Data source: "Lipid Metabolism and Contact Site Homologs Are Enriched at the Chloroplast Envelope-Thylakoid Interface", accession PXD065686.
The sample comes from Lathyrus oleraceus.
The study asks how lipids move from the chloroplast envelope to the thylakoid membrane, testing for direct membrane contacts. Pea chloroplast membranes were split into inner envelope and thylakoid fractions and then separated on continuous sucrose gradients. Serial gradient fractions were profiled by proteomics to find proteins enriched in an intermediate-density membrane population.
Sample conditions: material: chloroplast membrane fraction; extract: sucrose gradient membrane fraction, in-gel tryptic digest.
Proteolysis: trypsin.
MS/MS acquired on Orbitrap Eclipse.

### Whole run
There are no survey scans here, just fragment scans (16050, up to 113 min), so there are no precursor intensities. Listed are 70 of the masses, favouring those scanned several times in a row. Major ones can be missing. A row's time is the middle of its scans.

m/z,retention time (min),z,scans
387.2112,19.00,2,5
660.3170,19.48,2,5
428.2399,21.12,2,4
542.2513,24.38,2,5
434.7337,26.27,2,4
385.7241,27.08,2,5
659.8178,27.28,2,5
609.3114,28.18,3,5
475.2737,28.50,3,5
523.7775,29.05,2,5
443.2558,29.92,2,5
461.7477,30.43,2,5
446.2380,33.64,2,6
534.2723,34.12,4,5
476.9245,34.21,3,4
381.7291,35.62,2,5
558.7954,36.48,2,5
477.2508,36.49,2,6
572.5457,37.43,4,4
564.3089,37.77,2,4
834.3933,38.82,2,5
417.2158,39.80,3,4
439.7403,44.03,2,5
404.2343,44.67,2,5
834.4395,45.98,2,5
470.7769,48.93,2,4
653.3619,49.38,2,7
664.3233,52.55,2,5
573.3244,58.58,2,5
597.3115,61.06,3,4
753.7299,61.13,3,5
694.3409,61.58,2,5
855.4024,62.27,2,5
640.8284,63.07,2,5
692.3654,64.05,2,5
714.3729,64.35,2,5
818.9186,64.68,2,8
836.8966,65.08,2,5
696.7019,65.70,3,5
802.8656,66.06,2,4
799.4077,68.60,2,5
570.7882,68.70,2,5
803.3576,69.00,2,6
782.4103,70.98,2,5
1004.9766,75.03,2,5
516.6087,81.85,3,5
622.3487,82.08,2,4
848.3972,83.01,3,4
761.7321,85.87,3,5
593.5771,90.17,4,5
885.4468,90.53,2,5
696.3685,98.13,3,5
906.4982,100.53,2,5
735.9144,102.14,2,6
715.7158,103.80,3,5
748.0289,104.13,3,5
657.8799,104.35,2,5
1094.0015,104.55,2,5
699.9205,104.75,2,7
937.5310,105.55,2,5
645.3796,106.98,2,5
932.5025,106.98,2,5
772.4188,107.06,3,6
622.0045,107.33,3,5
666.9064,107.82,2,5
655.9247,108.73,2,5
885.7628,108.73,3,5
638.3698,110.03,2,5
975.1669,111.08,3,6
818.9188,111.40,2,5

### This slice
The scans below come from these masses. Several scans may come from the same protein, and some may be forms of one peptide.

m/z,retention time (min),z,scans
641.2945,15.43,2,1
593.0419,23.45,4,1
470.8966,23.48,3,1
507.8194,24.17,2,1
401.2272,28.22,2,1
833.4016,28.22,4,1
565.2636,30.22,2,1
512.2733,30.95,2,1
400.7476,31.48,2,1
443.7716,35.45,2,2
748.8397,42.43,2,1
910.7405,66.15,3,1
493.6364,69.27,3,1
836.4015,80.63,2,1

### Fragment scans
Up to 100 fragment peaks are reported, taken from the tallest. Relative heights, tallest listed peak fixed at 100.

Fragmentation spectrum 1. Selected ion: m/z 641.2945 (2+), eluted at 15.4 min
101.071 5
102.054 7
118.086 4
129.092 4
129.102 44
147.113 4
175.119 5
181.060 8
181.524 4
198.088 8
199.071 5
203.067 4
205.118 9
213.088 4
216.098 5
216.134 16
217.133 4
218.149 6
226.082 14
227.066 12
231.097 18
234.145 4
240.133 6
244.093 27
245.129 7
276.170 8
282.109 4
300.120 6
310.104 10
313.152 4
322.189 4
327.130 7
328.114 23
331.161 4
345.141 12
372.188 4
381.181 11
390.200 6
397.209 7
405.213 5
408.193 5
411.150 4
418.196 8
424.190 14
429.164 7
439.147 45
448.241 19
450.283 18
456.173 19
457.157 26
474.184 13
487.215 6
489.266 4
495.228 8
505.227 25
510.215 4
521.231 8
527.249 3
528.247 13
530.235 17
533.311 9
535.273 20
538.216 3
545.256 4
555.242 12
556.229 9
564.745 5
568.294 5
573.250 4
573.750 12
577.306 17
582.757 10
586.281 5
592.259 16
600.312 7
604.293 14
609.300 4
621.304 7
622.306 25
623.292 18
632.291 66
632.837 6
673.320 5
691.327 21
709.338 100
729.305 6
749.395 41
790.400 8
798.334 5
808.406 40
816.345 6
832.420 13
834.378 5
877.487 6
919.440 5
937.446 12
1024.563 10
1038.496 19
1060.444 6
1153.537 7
Ions assigned:
m/z 101.071: a1+
m/z 102.054: immonium E
m/z 118.086: y1+
m/z 203.067: internal DS
m/z 205.118: y2+
m/z 213.088: internal TE-H2O
m/z 216.098: a2+
m/z 216.134: internal SK
m/z 226.082: b2-H2O+
m/z 227.066: b2-NH3+
m/z 231.097: internal TE
m/z 244.093: b2+
m/z 313.152: internal SKD-H2O
m/z 327.130: b3-H2O+
m/z 328.114: b3-NH3+
m/z 331.161: internal SKD
m/z 345.141: b3+
m/z 390.200: internal SSSK
m/z 418.196: internal SSKD
m/z 448.241: y4+
m/z 456.173: b4-H2O+
m/z 457.157: b4-NH3+
m/z 474.184: b4+
m/z 530.235: b10-H2O++
m/z 535.273: y5+
m/z 545.256: a5+
m/z 555.242: b5-H2O+
m/z 556.229: b5-NH3+
m/z 573.250: b5+
m/z 573.750: b11-H2O++
m/z 582.757: b11++
m/z 604.293: y6-H2O+
m/z 622.306: y6+
m/z 632.291: precursor-H2O++
m/z 691.327: y7-H2O+
m/z 709.338: y7+
m/z 729.305: b7-H2O+
m/z 790.400: y8-H2O+
m/z 808.406: y8+
m/z 816.345: b8-H2O+
m/z 919.440: y9-H2O+
m/z 937.446: y9+
m/z 1038.496: y10+
m/z 1060.444: b10-NH3+
Possible sequences: {"QDTEVSSSKDSV": "99%"}
Protein: Sec-independent protein translocase protein TATA, chloroplastic (KIW84_030328, A0A9D5AZ57)

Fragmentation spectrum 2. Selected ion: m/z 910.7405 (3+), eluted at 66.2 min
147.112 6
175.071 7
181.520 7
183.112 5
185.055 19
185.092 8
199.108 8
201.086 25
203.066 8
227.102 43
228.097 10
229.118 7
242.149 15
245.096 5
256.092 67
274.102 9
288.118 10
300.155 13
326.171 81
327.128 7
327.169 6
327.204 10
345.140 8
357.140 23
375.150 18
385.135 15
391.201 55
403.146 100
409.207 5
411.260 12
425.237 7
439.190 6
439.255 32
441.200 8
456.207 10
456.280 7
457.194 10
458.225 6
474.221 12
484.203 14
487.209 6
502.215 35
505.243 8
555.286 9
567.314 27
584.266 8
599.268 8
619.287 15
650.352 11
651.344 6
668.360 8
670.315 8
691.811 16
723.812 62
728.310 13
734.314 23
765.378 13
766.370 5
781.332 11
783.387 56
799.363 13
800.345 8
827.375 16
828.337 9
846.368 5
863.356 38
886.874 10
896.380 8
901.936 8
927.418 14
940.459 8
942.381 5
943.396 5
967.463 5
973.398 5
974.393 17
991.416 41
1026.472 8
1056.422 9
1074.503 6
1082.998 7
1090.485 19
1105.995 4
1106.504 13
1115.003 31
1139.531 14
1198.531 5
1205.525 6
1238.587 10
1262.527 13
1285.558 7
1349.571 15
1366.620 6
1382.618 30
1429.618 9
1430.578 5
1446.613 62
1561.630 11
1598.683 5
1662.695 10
Ions assigned:
m/z 147.112: y1+
m/z 175.071: a2+
m/z 185.055: b2-H2O+
m/z 185.092: internal PS
m/z 199.108: internal PE-CO
m/z 201.086: internal AE
m/z 203.066: b2+
m/z 227.102: internal PE
m/z 229.118: internal EV
m/z 242.149: internal IQ
m/z 245.096: internal PM(ox)
m/z 256.092: b3-H2O+
m/z 274.102: b3+
m/z 288.118: internal SAE
m/z 300.155: internal AEV
m/z 326.171: internal EVP
m/z 327.128: internal QTD-H2O
m/z 327.204: y3-CH4SO+
m/z 345.140: internal QTD
m/z 357.140: internal DPSG
m/z 375.150: a4+
m/z 385.135: b4-H2O+
m/z 391.201: y3+
m/z 403.146: b4+
m/z 425.237: internal VPEV
m/z 439.255: internal PEVI
m/z 456.207: internal PSGDV
m/z 458.225: internal IQTD
m/z 474.221: a5+
m/z 484.203: b5-H2O+
m/z 487.209: y8-H2O++
m/z 502.215: b5+
m/z 505.243: y4+
m/z 555.286: y5-CH4SO+
m/z 567.314: internal PEVIQ
m/z 584.266: internal PSGDVQ
m/z 599.268: b6+
m/z 619.287: y5+
m/z 668.360: internal PEVIQT
m/z 670.315: y6-CH4SO+
m/z 691.811: y13-CH4SO++
m/z 723.812: y13++
m/z 728.310: b7+
m/z 734.314: y6+
m/z 781.332: y14++
m/z 799.363: y7-CH4SO+
m/z 827.375: b8+
m/z 863.356: y7+
m/z 886.874: y16-H2O++
m/z 927.418: y8-CH4SO+
m/z 940.459: b9+
m/z 973.398: y8-H2O+
m/z 974.393: y8-NH3+
m/z 991.416: y8+
m/z 1082.998: y20-CH4SO++
m/z 1090.485: y9+
m/z 1105.995: y20-H2O++
m/z 1115.003: y20++
m/z 1198.531: y11-CH4SO+
m/z 1205.525: y10+
m/z 1262.527: y11+
m/z 1285.558: y12-CH4SO+
m/z 1349.571: y12+
m/z 1382.618: y13-CH4SO+
m/z 1446.613: y13+
m/z 1561.630: y14+
m/z 1598.683: y15-CH4SO+
m/z 1662.695: y15+
Possible sequences: {"DSAEVPEVIQTDPSGDVQEDNNPM(ox)K": "99%"}
Protein: Rab-GAP TBC domain-containing protein (KIW84_061009, A0A9D5A639)

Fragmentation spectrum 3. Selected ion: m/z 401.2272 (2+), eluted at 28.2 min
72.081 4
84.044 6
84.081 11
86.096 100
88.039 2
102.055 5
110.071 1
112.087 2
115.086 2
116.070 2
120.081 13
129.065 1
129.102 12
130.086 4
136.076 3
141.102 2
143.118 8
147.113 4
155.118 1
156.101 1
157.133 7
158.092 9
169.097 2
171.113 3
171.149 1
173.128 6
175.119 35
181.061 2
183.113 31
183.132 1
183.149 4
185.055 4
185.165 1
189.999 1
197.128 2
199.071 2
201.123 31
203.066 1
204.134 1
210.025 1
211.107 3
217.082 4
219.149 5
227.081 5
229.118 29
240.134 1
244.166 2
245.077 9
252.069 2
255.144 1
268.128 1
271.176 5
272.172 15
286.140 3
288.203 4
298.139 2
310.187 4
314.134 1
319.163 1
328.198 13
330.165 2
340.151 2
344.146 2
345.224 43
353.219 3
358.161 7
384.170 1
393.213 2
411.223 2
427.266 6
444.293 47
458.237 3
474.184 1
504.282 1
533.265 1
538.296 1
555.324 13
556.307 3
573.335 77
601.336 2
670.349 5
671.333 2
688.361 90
Ions assigned:
m/z 72.081: immonium V
m/z 84.044: immonium E-H2O
m/z 86.096: immonium L/I
m/z 88.039: immonium D
m/z 102.055: immonium E
m/z 112.087: immonium R-NH3
m/z 143.118: internal GI-CO
m/z 158.092: y1-NH3+
m/z 171.113: internal GI
m/z 175.119: y1+
m/z 201.123: a2+
m/z 211.107: b2-H2O+
m/z 217.082: internal DE-CO
m/z 229.118: b2+
m/z 245.077: internal DE
m/z 268.128: internal EVG-H2O
m/z 271.176: y2-NH3+
m/z 286.140: internal EVG
m/z 288.203: y2+
m/z 328.198: y3-NH3+
m/z 330.165: a3+
m/z 340.151: b3-H2O+
m/z 344.146: internal DEV
m/z 345.224: y3+
m/z 358.161: b3+
m/z 427.266: y4-NH3+
m/z 444.293: y4+
m/z 555.324: y5-H2O+
m/z 556.307: y5-NH3+
m/z 573.335: y5+
m/z 670.349: y6-H2O+
m/z 671.333: y6-NH3+
m/z 688.361: y6+
Possible sequences: {"LDEVGIR": "99%"}
Protein: Rab-GAP TBC domain-containing protein (KIW84_061009, A0A9D5A639)

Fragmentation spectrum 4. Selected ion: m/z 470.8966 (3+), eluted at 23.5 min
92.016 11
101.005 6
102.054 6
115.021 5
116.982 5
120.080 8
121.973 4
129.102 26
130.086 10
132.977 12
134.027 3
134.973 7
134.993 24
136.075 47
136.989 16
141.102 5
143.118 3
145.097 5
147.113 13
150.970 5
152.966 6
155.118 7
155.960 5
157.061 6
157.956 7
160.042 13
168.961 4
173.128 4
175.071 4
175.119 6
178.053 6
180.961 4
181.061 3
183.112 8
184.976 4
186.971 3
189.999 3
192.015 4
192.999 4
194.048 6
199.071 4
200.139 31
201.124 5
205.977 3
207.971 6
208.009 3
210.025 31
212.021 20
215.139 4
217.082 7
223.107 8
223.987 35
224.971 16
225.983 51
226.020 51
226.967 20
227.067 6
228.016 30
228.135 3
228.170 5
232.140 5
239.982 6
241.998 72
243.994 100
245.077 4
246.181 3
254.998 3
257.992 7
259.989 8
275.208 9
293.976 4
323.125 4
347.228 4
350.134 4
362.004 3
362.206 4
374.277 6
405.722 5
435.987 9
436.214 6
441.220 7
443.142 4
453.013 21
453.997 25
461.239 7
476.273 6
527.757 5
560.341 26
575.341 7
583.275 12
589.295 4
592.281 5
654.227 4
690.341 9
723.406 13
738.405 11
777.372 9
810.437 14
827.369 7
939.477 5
Ions assigned:
m/z 102.054: immonium E
m/z 129.102: y1-H2O+
m/z 130.086: y1-NH3+
m/z 136.075: immonium Y
m/z 147.113: y1+
m/z 200.139: a2+
m/z 228.135: b2+
m/z 275.208: y2+
m/z 362.206: y6++
m/z 374.277: y3+
m/z 405.722: y7++
m/z 461.239: y8-H2O++
m/z 527.757: y9++
m/z 560.341: y5+
m/z 583.275: y10-H2O++
m/z 592.281: y10++
m/z 723.406: y6+
m/z 810.437: y7+
m/z 939.477: y8+
Possible sequences: {"NIEDESYGEVKK": "99%"}
Protein: Chromo domain-containing protein (KIW84_074082, A0A9D4ZWE5)

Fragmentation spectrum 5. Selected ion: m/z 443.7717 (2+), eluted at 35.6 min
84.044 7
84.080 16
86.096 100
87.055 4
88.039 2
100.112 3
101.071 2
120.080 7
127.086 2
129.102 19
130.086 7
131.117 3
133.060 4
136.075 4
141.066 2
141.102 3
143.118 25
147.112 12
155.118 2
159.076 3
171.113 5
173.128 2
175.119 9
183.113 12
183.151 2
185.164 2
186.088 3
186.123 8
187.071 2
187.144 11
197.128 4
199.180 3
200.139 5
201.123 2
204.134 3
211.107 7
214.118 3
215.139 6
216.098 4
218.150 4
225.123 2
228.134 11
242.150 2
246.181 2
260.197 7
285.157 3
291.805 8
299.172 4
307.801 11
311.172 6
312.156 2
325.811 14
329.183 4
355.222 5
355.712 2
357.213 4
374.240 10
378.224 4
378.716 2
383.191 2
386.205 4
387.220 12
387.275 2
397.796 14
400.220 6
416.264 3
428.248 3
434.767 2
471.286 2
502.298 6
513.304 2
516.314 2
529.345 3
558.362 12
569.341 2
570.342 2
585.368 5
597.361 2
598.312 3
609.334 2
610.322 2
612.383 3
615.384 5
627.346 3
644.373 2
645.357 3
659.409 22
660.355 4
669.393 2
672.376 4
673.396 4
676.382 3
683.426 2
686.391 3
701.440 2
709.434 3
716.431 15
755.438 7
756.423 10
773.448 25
Ions assigned:
m/z 84.080: immonium K-NH3
m/z 86.096: immonium L/I
m/z 87.055: immonium N
m/z 129.102: y1-H2O+
m/z 130.086: y1-NH3+
m/z 147.112: y1+
m/z 186.088: internal AN
m/z 187.144: internal TL-CO
m/z 197.128: internal TL-H2O
m/z 200.139: a2+
m/z 211.107: b2-NH3+
m/z 215.139: internal TL
m/z 216.098: internal NT
m/z 228.134: b2+
m/z 260.197: y2+
m/z 299.172: internal LAN
m/z 311.172: b3-H2O+
m/z 312.156: b3-NH3+
m/z 329.183: b3+
m/z 357.213: y3-NH3+
m/z 374.240: y3+
m/z 378.224: y7-H2O++
m/z 378.716: y7-NH3++
m/z 400.220: internal NTLA
m/z 428.248: y4-NH3+
m/z 434.767: precursor-H2O++
m/z 513.304: b5+
m/z 558.362: y5+
m/z 609.334: b6-H2O+
m/z 610.322: b6-NH3+
m/z 627.346: b6+
m/z 659.409: y6+
m/z 755.438: y7-H2O+
m/z 756.423: y7-NH3+
m/z 773.448: y7+
Possible sequences: {"INTLANLK": "85%"}
Protein: CobW C-terminal domain-containing protein (KIW84_066388, A0A9D5A8J3)
Further peaks fit a co-eluting peptide: AVTLNGIAK (2+), giving b2+ 171.113, y2+ 218.150, y5+ 502.298, y6+ 615.384, b7+ 669.393, y7+ 716.431

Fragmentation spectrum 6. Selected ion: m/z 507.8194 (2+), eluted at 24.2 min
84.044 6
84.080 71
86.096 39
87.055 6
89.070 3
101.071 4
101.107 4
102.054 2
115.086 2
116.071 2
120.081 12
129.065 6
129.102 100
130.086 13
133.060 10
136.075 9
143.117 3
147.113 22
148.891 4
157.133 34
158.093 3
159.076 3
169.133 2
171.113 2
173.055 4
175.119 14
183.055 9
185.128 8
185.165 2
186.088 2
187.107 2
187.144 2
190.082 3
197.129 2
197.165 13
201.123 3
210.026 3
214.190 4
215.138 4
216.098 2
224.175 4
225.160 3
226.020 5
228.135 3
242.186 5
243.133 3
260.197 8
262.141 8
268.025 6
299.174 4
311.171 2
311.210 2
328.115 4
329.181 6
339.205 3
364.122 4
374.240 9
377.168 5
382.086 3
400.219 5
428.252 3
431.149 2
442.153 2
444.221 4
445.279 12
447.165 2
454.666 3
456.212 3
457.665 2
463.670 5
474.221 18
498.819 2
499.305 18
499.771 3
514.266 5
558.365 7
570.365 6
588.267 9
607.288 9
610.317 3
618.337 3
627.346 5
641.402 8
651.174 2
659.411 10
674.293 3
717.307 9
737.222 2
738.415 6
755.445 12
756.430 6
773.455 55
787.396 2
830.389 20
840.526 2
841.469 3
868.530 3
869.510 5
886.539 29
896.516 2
Against scan 5, this peptide measures about 128.10 Da heavier. Shared peaks include that scan's y1+, y2+, y3+, y5+, y6+ and y7+. Moved by the same mass: that scan's b5+ to 641.402 (b6+ here), b6+ to 755.445 (b7+ here).
Ions assigned:
m/z 84.080: immonium K-NH3
m/z 86.096: immonium L/I
m/z 87.055: immonium N
m/z 101.107: a1+
m/z 129.102: y1-H2O+
m/z 130.086: y1-NH3+
m/z 147.113: y1+
m/z 214.190: a2+
m/z 224.175: b2-H2O+
m/z 225.160: b2-NH3+
m/z 242.186: b2+
m/z 260.197: y2+
m/z 299.174: internal LAN
m/z 311.171: internal INT-H2O
m/z 329.181: internal INT
m/z 339.205: b3-NH3+
m/z 374.240: y3+
m/z 400.219: internal NTLA
m/z 428.252: y4-NH3+
m/z 445.279: y4+
m/z 498.819: precursor-H2O++
m/z 499.305: precursor-NH3++
m/z 558.365: y5+
m/z 570.365: b5+
m/z 641.402: b6+
m/z 659.411: y6+
m/z 738.415: b7-NH3+
m/z 755.445: b7+
m/z 756.430: y7-NH3+
m/z 773.455: y7+
m/z 868.530: b8+
m/z 869.510: y8-NH3+
m/z 886.539: y8+
Possible sequences: {"KINTLANLK": "99%"}
Protein: CobW C-terminal domain-containing protein (KIW84_066388, A0A9D5A8J3)

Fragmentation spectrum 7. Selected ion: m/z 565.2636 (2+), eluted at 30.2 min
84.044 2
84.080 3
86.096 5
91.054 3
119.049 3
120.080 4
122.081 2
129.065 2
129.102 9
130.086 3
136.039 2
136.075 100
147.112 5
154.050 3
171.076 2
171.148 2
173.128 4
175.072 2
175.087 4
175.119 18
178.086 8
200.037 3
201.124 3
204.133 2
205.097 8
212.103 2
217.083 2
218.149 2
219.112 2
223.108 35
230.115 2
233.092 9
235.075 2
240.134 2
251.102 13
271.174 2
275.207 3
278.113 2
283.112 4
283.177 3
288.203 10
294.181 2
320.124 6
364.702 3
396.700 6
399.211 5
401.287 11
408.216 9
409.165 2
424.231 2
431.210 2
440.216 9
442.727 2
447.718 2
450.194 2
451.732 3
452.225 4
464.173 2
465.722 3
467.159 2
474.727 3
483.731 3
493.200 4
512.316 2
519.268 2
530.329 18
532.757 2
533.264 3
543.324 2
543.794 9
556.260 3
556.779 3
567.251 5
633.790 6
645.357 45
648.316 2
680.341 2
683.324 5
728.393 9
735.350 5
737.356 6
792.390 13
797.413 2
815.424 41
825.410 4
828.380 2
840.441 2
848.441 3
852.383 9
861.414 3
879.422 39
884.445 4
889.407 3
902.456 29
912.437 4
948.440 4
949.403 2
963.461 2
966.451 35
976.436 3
Ions assigned:
m/z 84.044: immonium E-H2O
m/z 86.096: immonium L/I
m/z 136.075: immonium Y
m/z 175.072: internal SS
m/z 175.119: y1+
m/z 223.108: a2+
m/z 233.092: b2-H2O+
m/z 235.075: internal SM(ox)
m/z 251.102: b2+
m/z 271.174: y2-NH3+
m/z 288.203: y2+
m/z 320.124: b3-H2O+
m/z 364.702: y6-CH4SO++
m/z 396.700: y6++
m/z 401.287: y3+
m/z 408.216: y7-CH4SO++
m/z 431.210: y7-H2O++
m/z 440.216: y7++
m/z 451.732: y8-CH4SO++
m/z 467.159: b4-H2O+
m/z 474.727: y8-H2O++
m/z 483.731: y8++
m/z 512.316: y4-H2O+
m/z 530.329: y4+
m/z 533.264: precursor-CH4SO++
m/z 556.260: precursor-H2O++
m/z 645.357: y5+
m/z 728.393: y6-CH4SO+
m/z 792.390: y6+
m/z 815.424: y7-CH4SO+
m/z 861.414: y7-H2O+
m/z 879.422: y7+
m/z 902.456: y8-CH4SO+
m/z 948.440: y8-H2O+
m/z 966.451: y8+
Possible sequences: {"YSSM(ox)DEIIR": "99%"}
Protein: Rab-GAP TBC domain-containing protein (KIW84_061009, A0A9D5A639)

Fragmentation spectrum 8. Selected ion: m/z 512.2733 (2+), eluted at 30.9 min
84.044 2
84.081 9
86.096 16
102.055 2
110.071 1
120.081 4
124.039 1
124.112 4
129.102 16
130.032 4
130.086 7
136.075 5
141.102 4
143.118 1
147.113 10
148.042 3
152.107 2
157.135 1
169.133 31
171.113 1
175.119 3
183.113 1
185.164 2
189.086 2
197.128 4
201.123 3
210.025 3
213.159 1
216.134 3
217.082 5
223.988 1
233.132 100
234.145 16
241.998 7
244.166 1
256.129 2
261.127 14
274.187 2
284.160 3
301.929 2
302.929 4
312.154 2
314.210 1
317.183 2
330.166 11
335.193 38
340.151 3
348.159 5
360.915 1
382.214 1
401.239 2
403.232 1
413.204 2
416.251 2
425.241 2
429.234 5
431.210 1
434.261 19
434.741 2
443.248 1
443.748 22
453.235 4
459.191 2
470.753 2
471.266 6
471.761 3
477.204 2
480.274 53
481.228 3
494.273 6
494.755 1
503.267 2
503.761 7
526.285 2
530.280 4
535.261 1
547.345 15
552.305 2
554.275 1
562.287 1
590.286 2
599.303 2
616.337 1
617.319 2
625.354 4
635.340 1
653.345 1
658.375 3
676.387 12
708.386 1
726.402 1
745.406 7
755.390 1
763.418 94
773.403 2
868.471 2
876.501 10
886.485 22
Ions assigned:
m/z 84.044: immonium E-H2O
m/z 84.081: immonium K-NH3
m/z 86.096: immonium L/I
m/z 102.055: immonium E
m/z 129.102: y1-H2O+
m/z 130.086: y1-NH3+
m/z 147.113: y1+
m/z 183.113: internal IS-H2O
m/z 185.164: internal LV-CO
m/z 189.086: internal TS
m/z 197.128: b2-CH4SO+
m/z 201.123: internal IS
m/z 213.159: internal LV
m/z 216.134: y2-H2O+
m/z 217.082: internal SE
m/z 233.132: a2+
m/z 234.145: y2+
m/z 261.127: b2+
m/z 284.160: b3-CH4SO+
m/z 312.154: internal ISE-H2O
m/z 314.210: internal LVT
m/z 317.183: y3-H2O+
m/z 330.166: internal ISE
m/z 335.193: y3+
m/z 348.159: b3+
m/z 382.214: y7++
m/z 401.239: internal LVTS
m/z 413.204: b4-CH4SO+
m/z 416.251: y4-H2O+
m/z 429.234: internal SELV
m/z 434.261: y4+
m/z 443.248: internal ISEL
m/z 459.191: b4-H2O+
m/z 477.204: b4+
m/z 480.274: precursor-CH4SO++
m/z 503.267: precursor-H2O++
m/z 503.761: precursor-NH3++
m/z 526.285: b5-CH4SO+
m/z 547.345: y5+
m/z 562.287: a5+
m/z 590.286: b5+
m/z 625.354: b6-CH4SO+
m/z 658.375: y6-H2O+
m/z 676.387: y6+
m/z 726.402: b7-CH4SO+
m/z 745.406: y7-H2O+
m/z 763.418: y7+
m/z 876.501: y8+
Possible sequences: {"M(ox)ISELVTSK": "99%"}
Protein: CobW C-terminal domain-containing protein (KIW84_066388, A0A9D5A8J3)

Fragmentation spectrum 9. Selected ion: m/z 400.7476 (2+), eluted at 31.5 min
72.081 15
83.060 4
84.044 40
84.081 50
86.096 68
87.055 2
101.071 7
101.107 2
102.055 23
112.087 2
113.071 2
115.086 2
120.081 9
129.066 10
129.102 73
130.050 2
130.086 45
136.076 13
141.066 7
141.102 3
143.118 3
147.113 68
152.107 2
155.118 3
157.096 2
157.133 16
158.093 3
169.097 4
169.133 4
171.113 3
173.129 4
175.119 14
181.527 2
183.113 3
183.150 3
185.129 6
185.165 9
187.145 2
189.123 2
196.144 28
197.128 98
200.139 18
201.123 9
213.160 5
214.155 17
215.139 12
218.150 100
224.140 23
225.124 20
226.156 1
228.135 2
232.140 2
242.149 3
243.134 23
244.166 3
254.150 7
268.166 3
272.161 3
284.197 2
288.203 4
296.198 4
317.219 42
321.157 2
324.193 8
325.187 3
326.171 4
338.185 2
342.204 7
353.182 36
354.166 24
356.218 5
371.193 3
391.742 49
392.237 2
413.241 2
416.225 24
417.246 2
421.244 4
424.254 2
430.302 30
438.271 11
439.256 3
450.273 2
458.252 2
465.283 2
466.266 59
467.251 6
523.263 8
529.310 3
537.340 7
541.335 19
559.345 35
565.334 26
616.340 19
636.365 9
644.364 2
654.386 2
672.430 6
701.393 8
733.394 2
Ions assigned:
m/z 72.081: immonium V
m/z 84.044: immonium E-H2O
m/z 84.081: immonium K-NH3
m/z 86.096: immonium L/I
m/z 101.071: a1+
m/z 101.107: immonium K
m/z 102.055: immonium E
m/z 129.102: y1-H2O+
m/z 130.086: y1-NH3+
m/z 143.118: internal VA-CO
m/z 147.113: y1+
m/z 171.113: internal VA
m/z 185.165: internal LV-CO
m/z 200.139: y2-H2O+
m/z 201.123: y2-NH3+
m/z 213.160: internal LV
m/z 214.155: a2+
m/z 215.139: internal LE-CO
m/z 218.150: y2+
m/z 224.140: b2-H2O+
m/z 225.124: b2-NH3+
m/z 242.149: b2+
m/z 243.134: internal LE
m/z 284.197: internal LVA
m/z 317.219: y3+
m/z 324.193: internal ELV-H2O
m/z 342.204: internal ELV
m/z 353.182: b3-H2O+
m/z 354.166: b3-NH3+
m/z 356.218: internal LEL
m/z 371.193: b3+
m/z 391.742: precursor-H2O++
m/z 392.237: precursor-NH3++
m/z 413.241: internal ELVA
m/z 430.302: y4+
m/z 466.266: b4-H2O+
m/z 467.251: b4-NH3+
m/z 541.335: y5-H2O+
m/z 559.345: y5+
m/z 565.334: b5-H2O+
m/z 654.386: b6+
m/z 672.430: y6+
Possible sequences: {"QLELVAK": "99%"}
Protein: Rab-GAP TBC domain-containing protein (KIW84_061009, A0A9D5A639)

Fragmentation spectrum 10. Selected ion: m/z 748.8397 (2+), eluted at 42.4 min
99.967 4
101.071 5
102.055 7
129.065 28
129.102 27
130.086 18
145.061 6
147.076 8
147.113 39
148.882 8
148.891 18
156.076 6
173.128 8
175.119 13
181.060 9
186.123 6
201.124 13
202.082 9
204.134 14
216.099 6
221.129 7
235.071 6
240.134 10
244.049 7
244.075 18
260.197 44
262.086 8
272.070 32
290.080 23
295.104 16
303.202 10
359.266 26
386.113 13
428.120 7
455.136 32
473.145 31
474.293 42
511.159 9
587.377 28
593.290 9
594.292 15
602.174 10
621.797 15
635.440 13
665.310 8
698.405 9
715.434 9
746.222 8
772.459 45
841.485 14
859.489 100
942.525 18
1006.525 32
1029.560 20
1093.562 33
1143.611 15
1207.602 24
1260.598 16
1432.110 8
Ions assigned:
m/z 101.071: immonium Q
m/z 102.055: a1+
m/z 129.102: y1-H2O+
m/z 130.086: y1-NH3+
m/z 145.061: internal SG
m/z 147.113: y1+
m/z 202.082: internal NS
m/z 260.197: y2+
m/z 262.086: a2+
m/z 272.070: b2-H2O+
m/z 290.080: b2+
m/z 359.266: y3+
m/z 386.113: b3-H2O+
m/z 473.145: b4-H2O+
m/z 474.293: y4+
m/z 587.377: y5+
m/z 698.405: y6-NH3+
m/z 715.434: y6+
m/z 772.459: y7+
m/z 841.485: y8-H2O+
m/z 859.489: y8+
m/z 942.525: y9-CH4SO+
m/z 1006.525: y9+
m/z 1029.560: y10-CH4SO+
m/z 1093.562: y10+
m/z 1207.602: y11+
Possible sequences: {"EC(cam)NSM(ox)SGQLDVLK": "99%"}
Protein: Rab-GAP TBC domain-containing protein (KIW84_061009, A0A9D5A639)

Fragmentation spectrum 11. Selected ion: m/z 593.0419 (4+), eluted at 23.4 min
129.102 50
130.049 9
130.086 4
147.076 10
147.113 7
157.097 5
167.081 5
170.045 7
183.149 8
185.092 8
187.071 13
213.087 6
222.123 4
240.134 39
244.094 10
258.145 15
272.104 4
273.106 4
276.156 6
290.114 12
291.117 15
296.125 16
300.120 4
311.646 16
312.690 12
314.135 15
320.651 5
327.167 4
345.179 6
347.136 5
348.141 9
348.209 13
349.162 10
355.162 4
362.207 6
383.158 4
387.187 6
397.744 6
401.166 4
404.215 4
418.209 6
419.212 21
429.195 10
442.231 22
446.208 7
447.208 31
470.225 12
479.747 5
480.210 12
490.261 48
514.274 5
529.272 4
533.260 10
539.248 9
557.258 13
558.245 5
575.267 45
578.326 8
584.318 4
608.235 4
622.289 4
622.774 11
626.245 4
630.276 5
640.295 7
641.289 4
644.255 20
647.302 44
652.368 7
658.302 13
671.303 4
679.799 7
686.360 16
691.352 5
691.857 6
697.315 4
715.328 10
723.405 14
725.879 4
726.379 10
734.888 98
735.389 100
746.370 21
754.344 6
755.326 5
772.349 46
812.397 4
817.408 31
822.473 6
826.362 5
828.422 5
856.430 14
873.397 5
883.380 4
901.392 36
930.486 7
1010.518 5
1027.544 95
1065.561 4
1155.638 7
Ions assigned:
m/z 129.102: y1-H2O+
m/z 130.086: y1-NH3+
m/z 147.113: y1+
m/z 157.097: internal PS-CO
m/z 167.081: internal PS-H2O
m/z 185.092: internal PS
m/z 187.071: internal GE
m/z 213.087: internal PD
m/z 240.134: b2-H2O+
m/z 244.094: internal NE
m/z 258.145: b2+
m/z 276.156: y2+
m/z 296.125: internal EPS-H2O
m/z 300.120: internal PDS
m/z 314.135: internal EPS
m/z 320.651: b6-H2O++
m/z 327.167: internal SEK-H2O
m/z 345.179: internal SEK
m/z 349.162: b7-H2O++
m/z 387.187: y3-NH3+
m/z 401.166: internal PDST
m/z 404.215: y3+
m/z 442.231: a4+
m/z 470.225: b4+
m/z 490.261: y13+++
m/z 514.274: y9++
m/z 533.260: y4+
m/z 539.248: b5-H2O+
m/z 557.258: b5+
m/z 578.326: y10++
m/z 630.276: y5-NH3+
m/z 640.295: b6-H2O+
m/z 647.302: y5+
m/z 652.368: internal PSEKPI
m/z 658.302: b6+
m/z 686.360: y12++
m/z 697.315: b7-H2O+
m/z 715.328: b7+
m/z 725.879: y13-H2O++
m/z 726.379: y13-NH3++
m/z 734.888: y13++
m/z 735.389: y13++ iso1
m/z 746.370: y6+
m/z 754.344: b8-H2O+
m/z 755.326: b8-NH3+
m/z 772.349: b8+
m/z 812.397: b16++
m/z 817.408: y7+
m/z 856.430: y16++
m/z 873.397: a9+
m/z 883.380: b9-H2O+
m/z 901.392: b9+
m/z 930.486: y8+
m/z 1010.518: y9-NH3+
m/z 1027.544: y9+
m/z 1155.638: y10+
Possible sequences: {"KEPDSTGGEPSEKPIAVNEQEK": "99%"}
Protein: Sec-independent protein translocase protein TATA, chloroplastic (KIW84_030328, A0A9D5AZ57)

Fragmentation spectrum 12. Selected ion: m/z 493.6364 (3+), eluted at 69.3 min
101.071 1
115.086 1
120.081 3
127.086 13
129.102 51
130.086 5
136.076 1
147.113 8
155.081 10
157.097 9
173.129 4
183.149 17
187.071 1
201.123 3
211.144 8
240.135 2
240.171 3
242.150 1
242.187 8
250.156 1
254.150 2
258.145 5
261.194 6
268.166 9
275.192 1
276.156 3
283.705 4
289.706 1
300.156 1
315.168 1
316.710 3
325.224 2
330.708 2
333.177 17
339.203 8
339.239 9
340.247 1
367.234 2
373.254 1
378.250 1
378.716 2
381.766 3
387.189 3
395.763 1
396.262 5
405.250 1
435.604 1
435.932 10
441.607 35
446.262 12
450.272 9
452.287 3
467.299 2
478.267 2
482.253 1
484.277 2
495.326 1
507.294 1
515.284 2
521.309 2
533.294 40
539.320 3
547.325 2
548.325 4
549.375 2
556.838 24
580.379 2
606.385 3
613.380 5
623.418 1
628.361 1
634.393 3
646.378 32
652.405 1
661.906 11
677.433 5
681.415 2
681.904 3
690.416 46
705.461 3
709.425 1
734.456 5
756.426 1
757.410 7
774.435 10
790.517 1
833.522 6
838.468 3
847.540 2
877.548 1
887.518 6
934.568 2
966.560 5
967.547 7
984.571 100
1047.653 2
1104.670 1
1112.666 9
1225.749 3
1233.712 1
Ions assigned:
m/z 101.071: immonium Q
m/z 127.086: internal GP-CO
m/z 129.102: a2+
m/z 130.086: y1-NH3+
m/z 147.113: y1+
m/z 155.081: internal GP
m/z 157.097: b2+
m/z 173.129: internal IS-CO
m/z 183.149: internal PL-CO
m/z 187.071: internal GE
m/z 201.123: internal IS
m/z 211.144: internal PL
m/z 242.150: internal LQ
m/z 242.187: internal LK
m/z 254.150: b3+
m/z 258.145: y2-H2O+
m/z 268.166: internal GPL
m/z 276.156: y2+
m/z 300.156: internal LGE
m/z 315.168: y3-H2O+
m/z 333.177: y3+
m/z 339.203: internal PLQ
m/z 339.239: a4+
m/z 367.234: b4+
m/z 378.716: y7-H2O++
m/z 387.189: internal SLGE
m/z 396.262: internal GPLK
m/z 441.607: y12+++
m/z 446.262: y4+
m/z 452.287: internal PLQI
m/z 467.299: internal KPLQ
m/z 484.277: y9-NH3++
m/z 495.326: b5+
m/z 515.284: y5-H2O+
m/z 533.294: y5+
m/z 539.320: internal PLQIS
m/z 548.325: y10-NH3++
m/z 549.375: internal PLKPL
m/z 556.838: y10++
m/z 613.380: y11++
m/z 628.361: y6-H2O+
m/z 646.378: y6+
m/z 652.405: internal PLQISL
m/z 661.906: y12++
m/z 677.433: internal PLKPLQ
m/z 681.415: y13-H2O++
m/z 681.904: y13-NH3++
m/z 690.416: y13++
m/z 705.461: b7+
m/z 756.426: y7-H2O+
m/z 757.410: y7-NH3+
m/z 774.435: y7+
m/z 833.522: b8+
m/z 887.518: y8+
m/z 966.560: y9-H2O+
m/z 967.547: y9-NH3+
m/z 984.571: y9+
m/z 1112.666: y10+
m/z 1225.749: y11+
Possible sequences: {"VGPLKPLQISLGEK": "99%"}
Protein: Uncharacterized protein (KIW84_070139, A0A9D4ZU21)

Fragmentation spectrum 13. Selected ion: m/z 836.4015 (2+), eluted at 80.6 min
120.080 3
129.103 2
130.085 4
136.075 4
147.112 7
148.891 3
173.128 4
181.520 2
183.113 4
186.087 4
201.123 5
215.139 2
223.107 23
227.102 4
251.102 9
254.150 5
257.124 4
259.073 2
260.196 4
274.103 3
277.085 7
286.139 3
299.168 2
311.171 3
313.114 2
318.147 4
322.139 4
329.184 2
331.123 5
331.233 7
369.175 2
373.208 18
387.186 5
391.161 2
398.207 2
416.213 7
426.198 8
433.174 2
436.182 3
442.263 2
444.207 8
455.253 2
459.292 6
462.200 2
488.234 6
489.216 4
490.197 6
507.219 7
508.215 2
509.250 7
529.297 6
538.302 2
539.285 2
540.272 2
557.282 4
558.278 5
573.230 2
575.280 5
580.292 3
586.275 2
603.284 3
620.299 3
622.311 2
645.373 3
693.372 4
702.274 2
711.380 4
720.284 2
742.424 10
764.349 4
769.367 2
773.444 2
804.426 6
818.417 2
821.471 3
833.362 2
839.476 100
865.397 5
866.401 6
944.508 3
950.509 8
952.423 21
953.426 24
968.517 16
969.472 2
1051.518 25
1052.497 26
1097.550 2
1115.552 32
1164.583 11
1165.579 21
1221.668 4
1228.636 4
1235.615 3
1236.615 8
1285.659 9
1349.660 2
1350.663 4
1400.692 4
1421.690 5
Ions assigned: none made
Possible sequences: no peptide assigned
A peptide near this m/z would explain some peaks: SYANALVSTFEDPEK (2+), giving y1+ 147.112, b2+ 251.102, b3+ 322.139, y3+ 373.208, b4+ 436.182, y4+ 488.234, b5+ 507.219, y6+ 764.349, y7+ 865.397, y8+ 952.423, y10+ 1164.583, y11+ 1235.615, y12+ 1349.660

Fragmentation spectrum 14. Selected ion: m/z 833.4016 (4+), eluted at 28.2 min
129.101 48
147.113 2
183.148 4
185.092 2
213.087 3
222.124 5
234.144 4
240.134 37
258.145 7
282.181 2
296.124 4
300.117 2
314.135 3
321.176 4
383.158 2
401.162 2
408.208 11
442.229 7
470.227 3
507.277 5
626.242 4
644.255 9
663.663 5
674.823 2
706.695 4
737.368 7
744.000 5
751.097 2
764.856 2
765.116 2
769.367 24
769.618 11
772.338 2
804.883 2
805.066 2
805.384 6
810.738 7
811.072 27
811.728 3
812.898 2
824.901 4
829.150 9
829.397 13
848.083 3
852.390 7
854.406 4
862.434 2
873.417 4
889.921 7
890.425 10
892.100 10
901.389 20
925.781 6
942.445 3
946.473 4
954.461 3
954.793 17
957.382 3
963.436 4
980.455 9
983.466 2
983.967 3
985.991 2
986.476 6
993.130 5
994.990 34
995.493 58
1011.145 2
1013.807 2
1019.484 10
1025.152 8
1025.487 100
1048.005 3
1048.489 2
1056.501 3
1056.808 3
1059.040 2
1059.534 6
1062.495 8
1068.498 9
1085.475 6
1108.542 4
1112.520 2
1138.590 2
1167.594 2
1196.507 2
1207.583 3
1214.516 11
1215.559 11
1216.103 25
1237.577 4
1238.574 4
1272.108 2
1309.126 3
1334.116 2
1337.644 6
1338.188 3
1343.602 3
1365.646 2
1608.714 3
Against scan 11, this peptide measures about 961.44 Da heavier. The peaks in common include that scan's b2+, b4+, b8+, b9+ and y1+. Moved by the same mass, divided by the ion's charge: scan 11's y2+ to 1237.577 (y11+ here), y3+ to 1365.646 (y12+ here), y9++ to 994.990 (y18++ here), y10++ to 1059.040 (y19++ here), y13+++ to 810.738 (y22+++ here).
Ions assigned:
m/z 129.101: y1-H2O+
m/z 147.113: y1+
m/z 234.144: y2+
m/z 240.134: b2-H2O+
m/z 258.145: b2+
m/z 282.181: internal PIA
m/z 296.124: internal EPS-H2O
m/z 300.117: internal PDS
m/z 314.135: internal EPS
m/z 321.176: y3+
m/z 408.208: y4+
m/z 442.229: a4+
m/z 470.227: b4+
m/z 507.277: y5+
m/z 663.663: y18+++
m/z 674.823: y12-NH3++
m/z 737.368: y7+
m/z 772.338: b8+
m/z 810.738: y22+++
m/z 829.150: precursor-NH3++++
m/z 829.397: precursor-NH3++++ iso1
m/z 852.390: y8+
m/z 854.406: y15++
m/z 889.921: y16++
m/z 890.425: y16++ iso1
m/z 901.389: b9+
m/z 946.473: y17++
m/z 954.461: y27+++
m/z 963.436: y9-NH3+
m/z 980.455: y9+
m/z 983.466: b19++
m/z 983.967: b19++ iso1
m/z 985.991: y18-H2O++
m/z 986.476: y18-NH3++
m/z 994.990: y18++
m/z 995.493: y18++ iso1
m/z 1025.152: y29+++
m/z 1059.040: y19++
m/z 1085.475: b11+
m/z 1108.542: y10+
m/z 1196.507: b12-H2O+
m/z 1214.516: b12+
m/z 1237.577: y11+
m/z 1238.574: y11+ iso1
m/z 1365.646: y12+
Possible sequences: {"KEPDSTGGEPSEKPIAVNEQEKQDTEVSSSK": "99%"}
Protein: Sec-independent protein translocase protein TATA, chloroplastic (KIW84_030328, A0A9D5AZ57)

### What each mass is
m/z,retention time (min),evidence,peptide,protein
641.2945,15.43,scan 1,QDTEVSSSKDSV,"Sec-independent protein translocase protein TATA, chloroplastic (A0A9D5AZ57)"
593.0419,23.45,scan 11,KEPDSTGGEPSEKPIAVNEQEK,"Sec-independent protein translocase protein TATA, chloroplastic (A0A9D5AZ57)"
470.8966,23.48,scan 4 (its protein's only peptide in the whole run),NIEDESYGEVKK,Chromo domain-containing protein (A0A9D4ZWE5) (rests on one peptide)
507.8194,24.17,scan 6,KINTLANLK,CobW C-terminal domain-containing protein (A0A9D5A8J3)
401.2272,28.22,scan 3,LDEVGIR,Rab-GAP TBC domain-containing protein (A0A9D5A639)
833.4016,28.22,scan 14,KEPDSTGGEPSEKPIAVNEQEKQDTEVSSSK,"Sec-independent protein translocase protein TATA, chloroplastic (A0A9D5AZ57)"
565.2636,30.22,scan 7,YSSM(ox)DEIIR,Rab-GAP TBC domain-containing protein (A0A9D5A639)
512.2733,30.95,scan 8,M(ox)ISELVTSK,CobW C-terminal domain-containing protein (A0A9D5A8J3)
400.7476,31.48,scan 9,QLELVAK,Rab-GAP TBC domain-containing protein (A0A9D5A639)
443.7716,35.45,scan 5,INTLANLK,CobW C-terminal domain-containing protein (A0A9D5A8J3)
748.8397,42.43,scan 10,EC(cam)NSM(ox)SGQLDVLK,Rab-GAP TBC domain-containing protein (A0A9D5A639)
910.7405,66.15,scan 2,DSAEVPEVIQTDPSGDVQEDNNPM(ox)K,Rab-GAP TBC domain-containing protein (A0A9D5A639)
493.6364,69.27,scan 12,VGPLKPLQISLGEK,Uncharacterized protein (A0A9D4ZU21)
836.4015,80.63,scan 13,unassigned,-

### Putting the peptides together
- Scans 1, 11 and 14: 3 peptides of Sec-independent protein translocase protein TATA, chloroplastic (KIW84_030328, A0A9D5AZ57). These scans cover residues 113-146 of its 146 residues.
- Scans 2, 3, 7, 9 and 10: 5 peptides of Rab-GAP TBC domain-containing protein (KIW84_061009, A0A9D5A639). These scans cover residues 287-311, 475-481, 483-489 and 586-607 of its 625 residues.
- Scans 5, 6 and 8: 3 peptides of CobW C-terminal domain-containing protein (KIW84_066388, A0A9D5A8J3). These scans cover residues 165-173 and 269-277 of its 452 residues.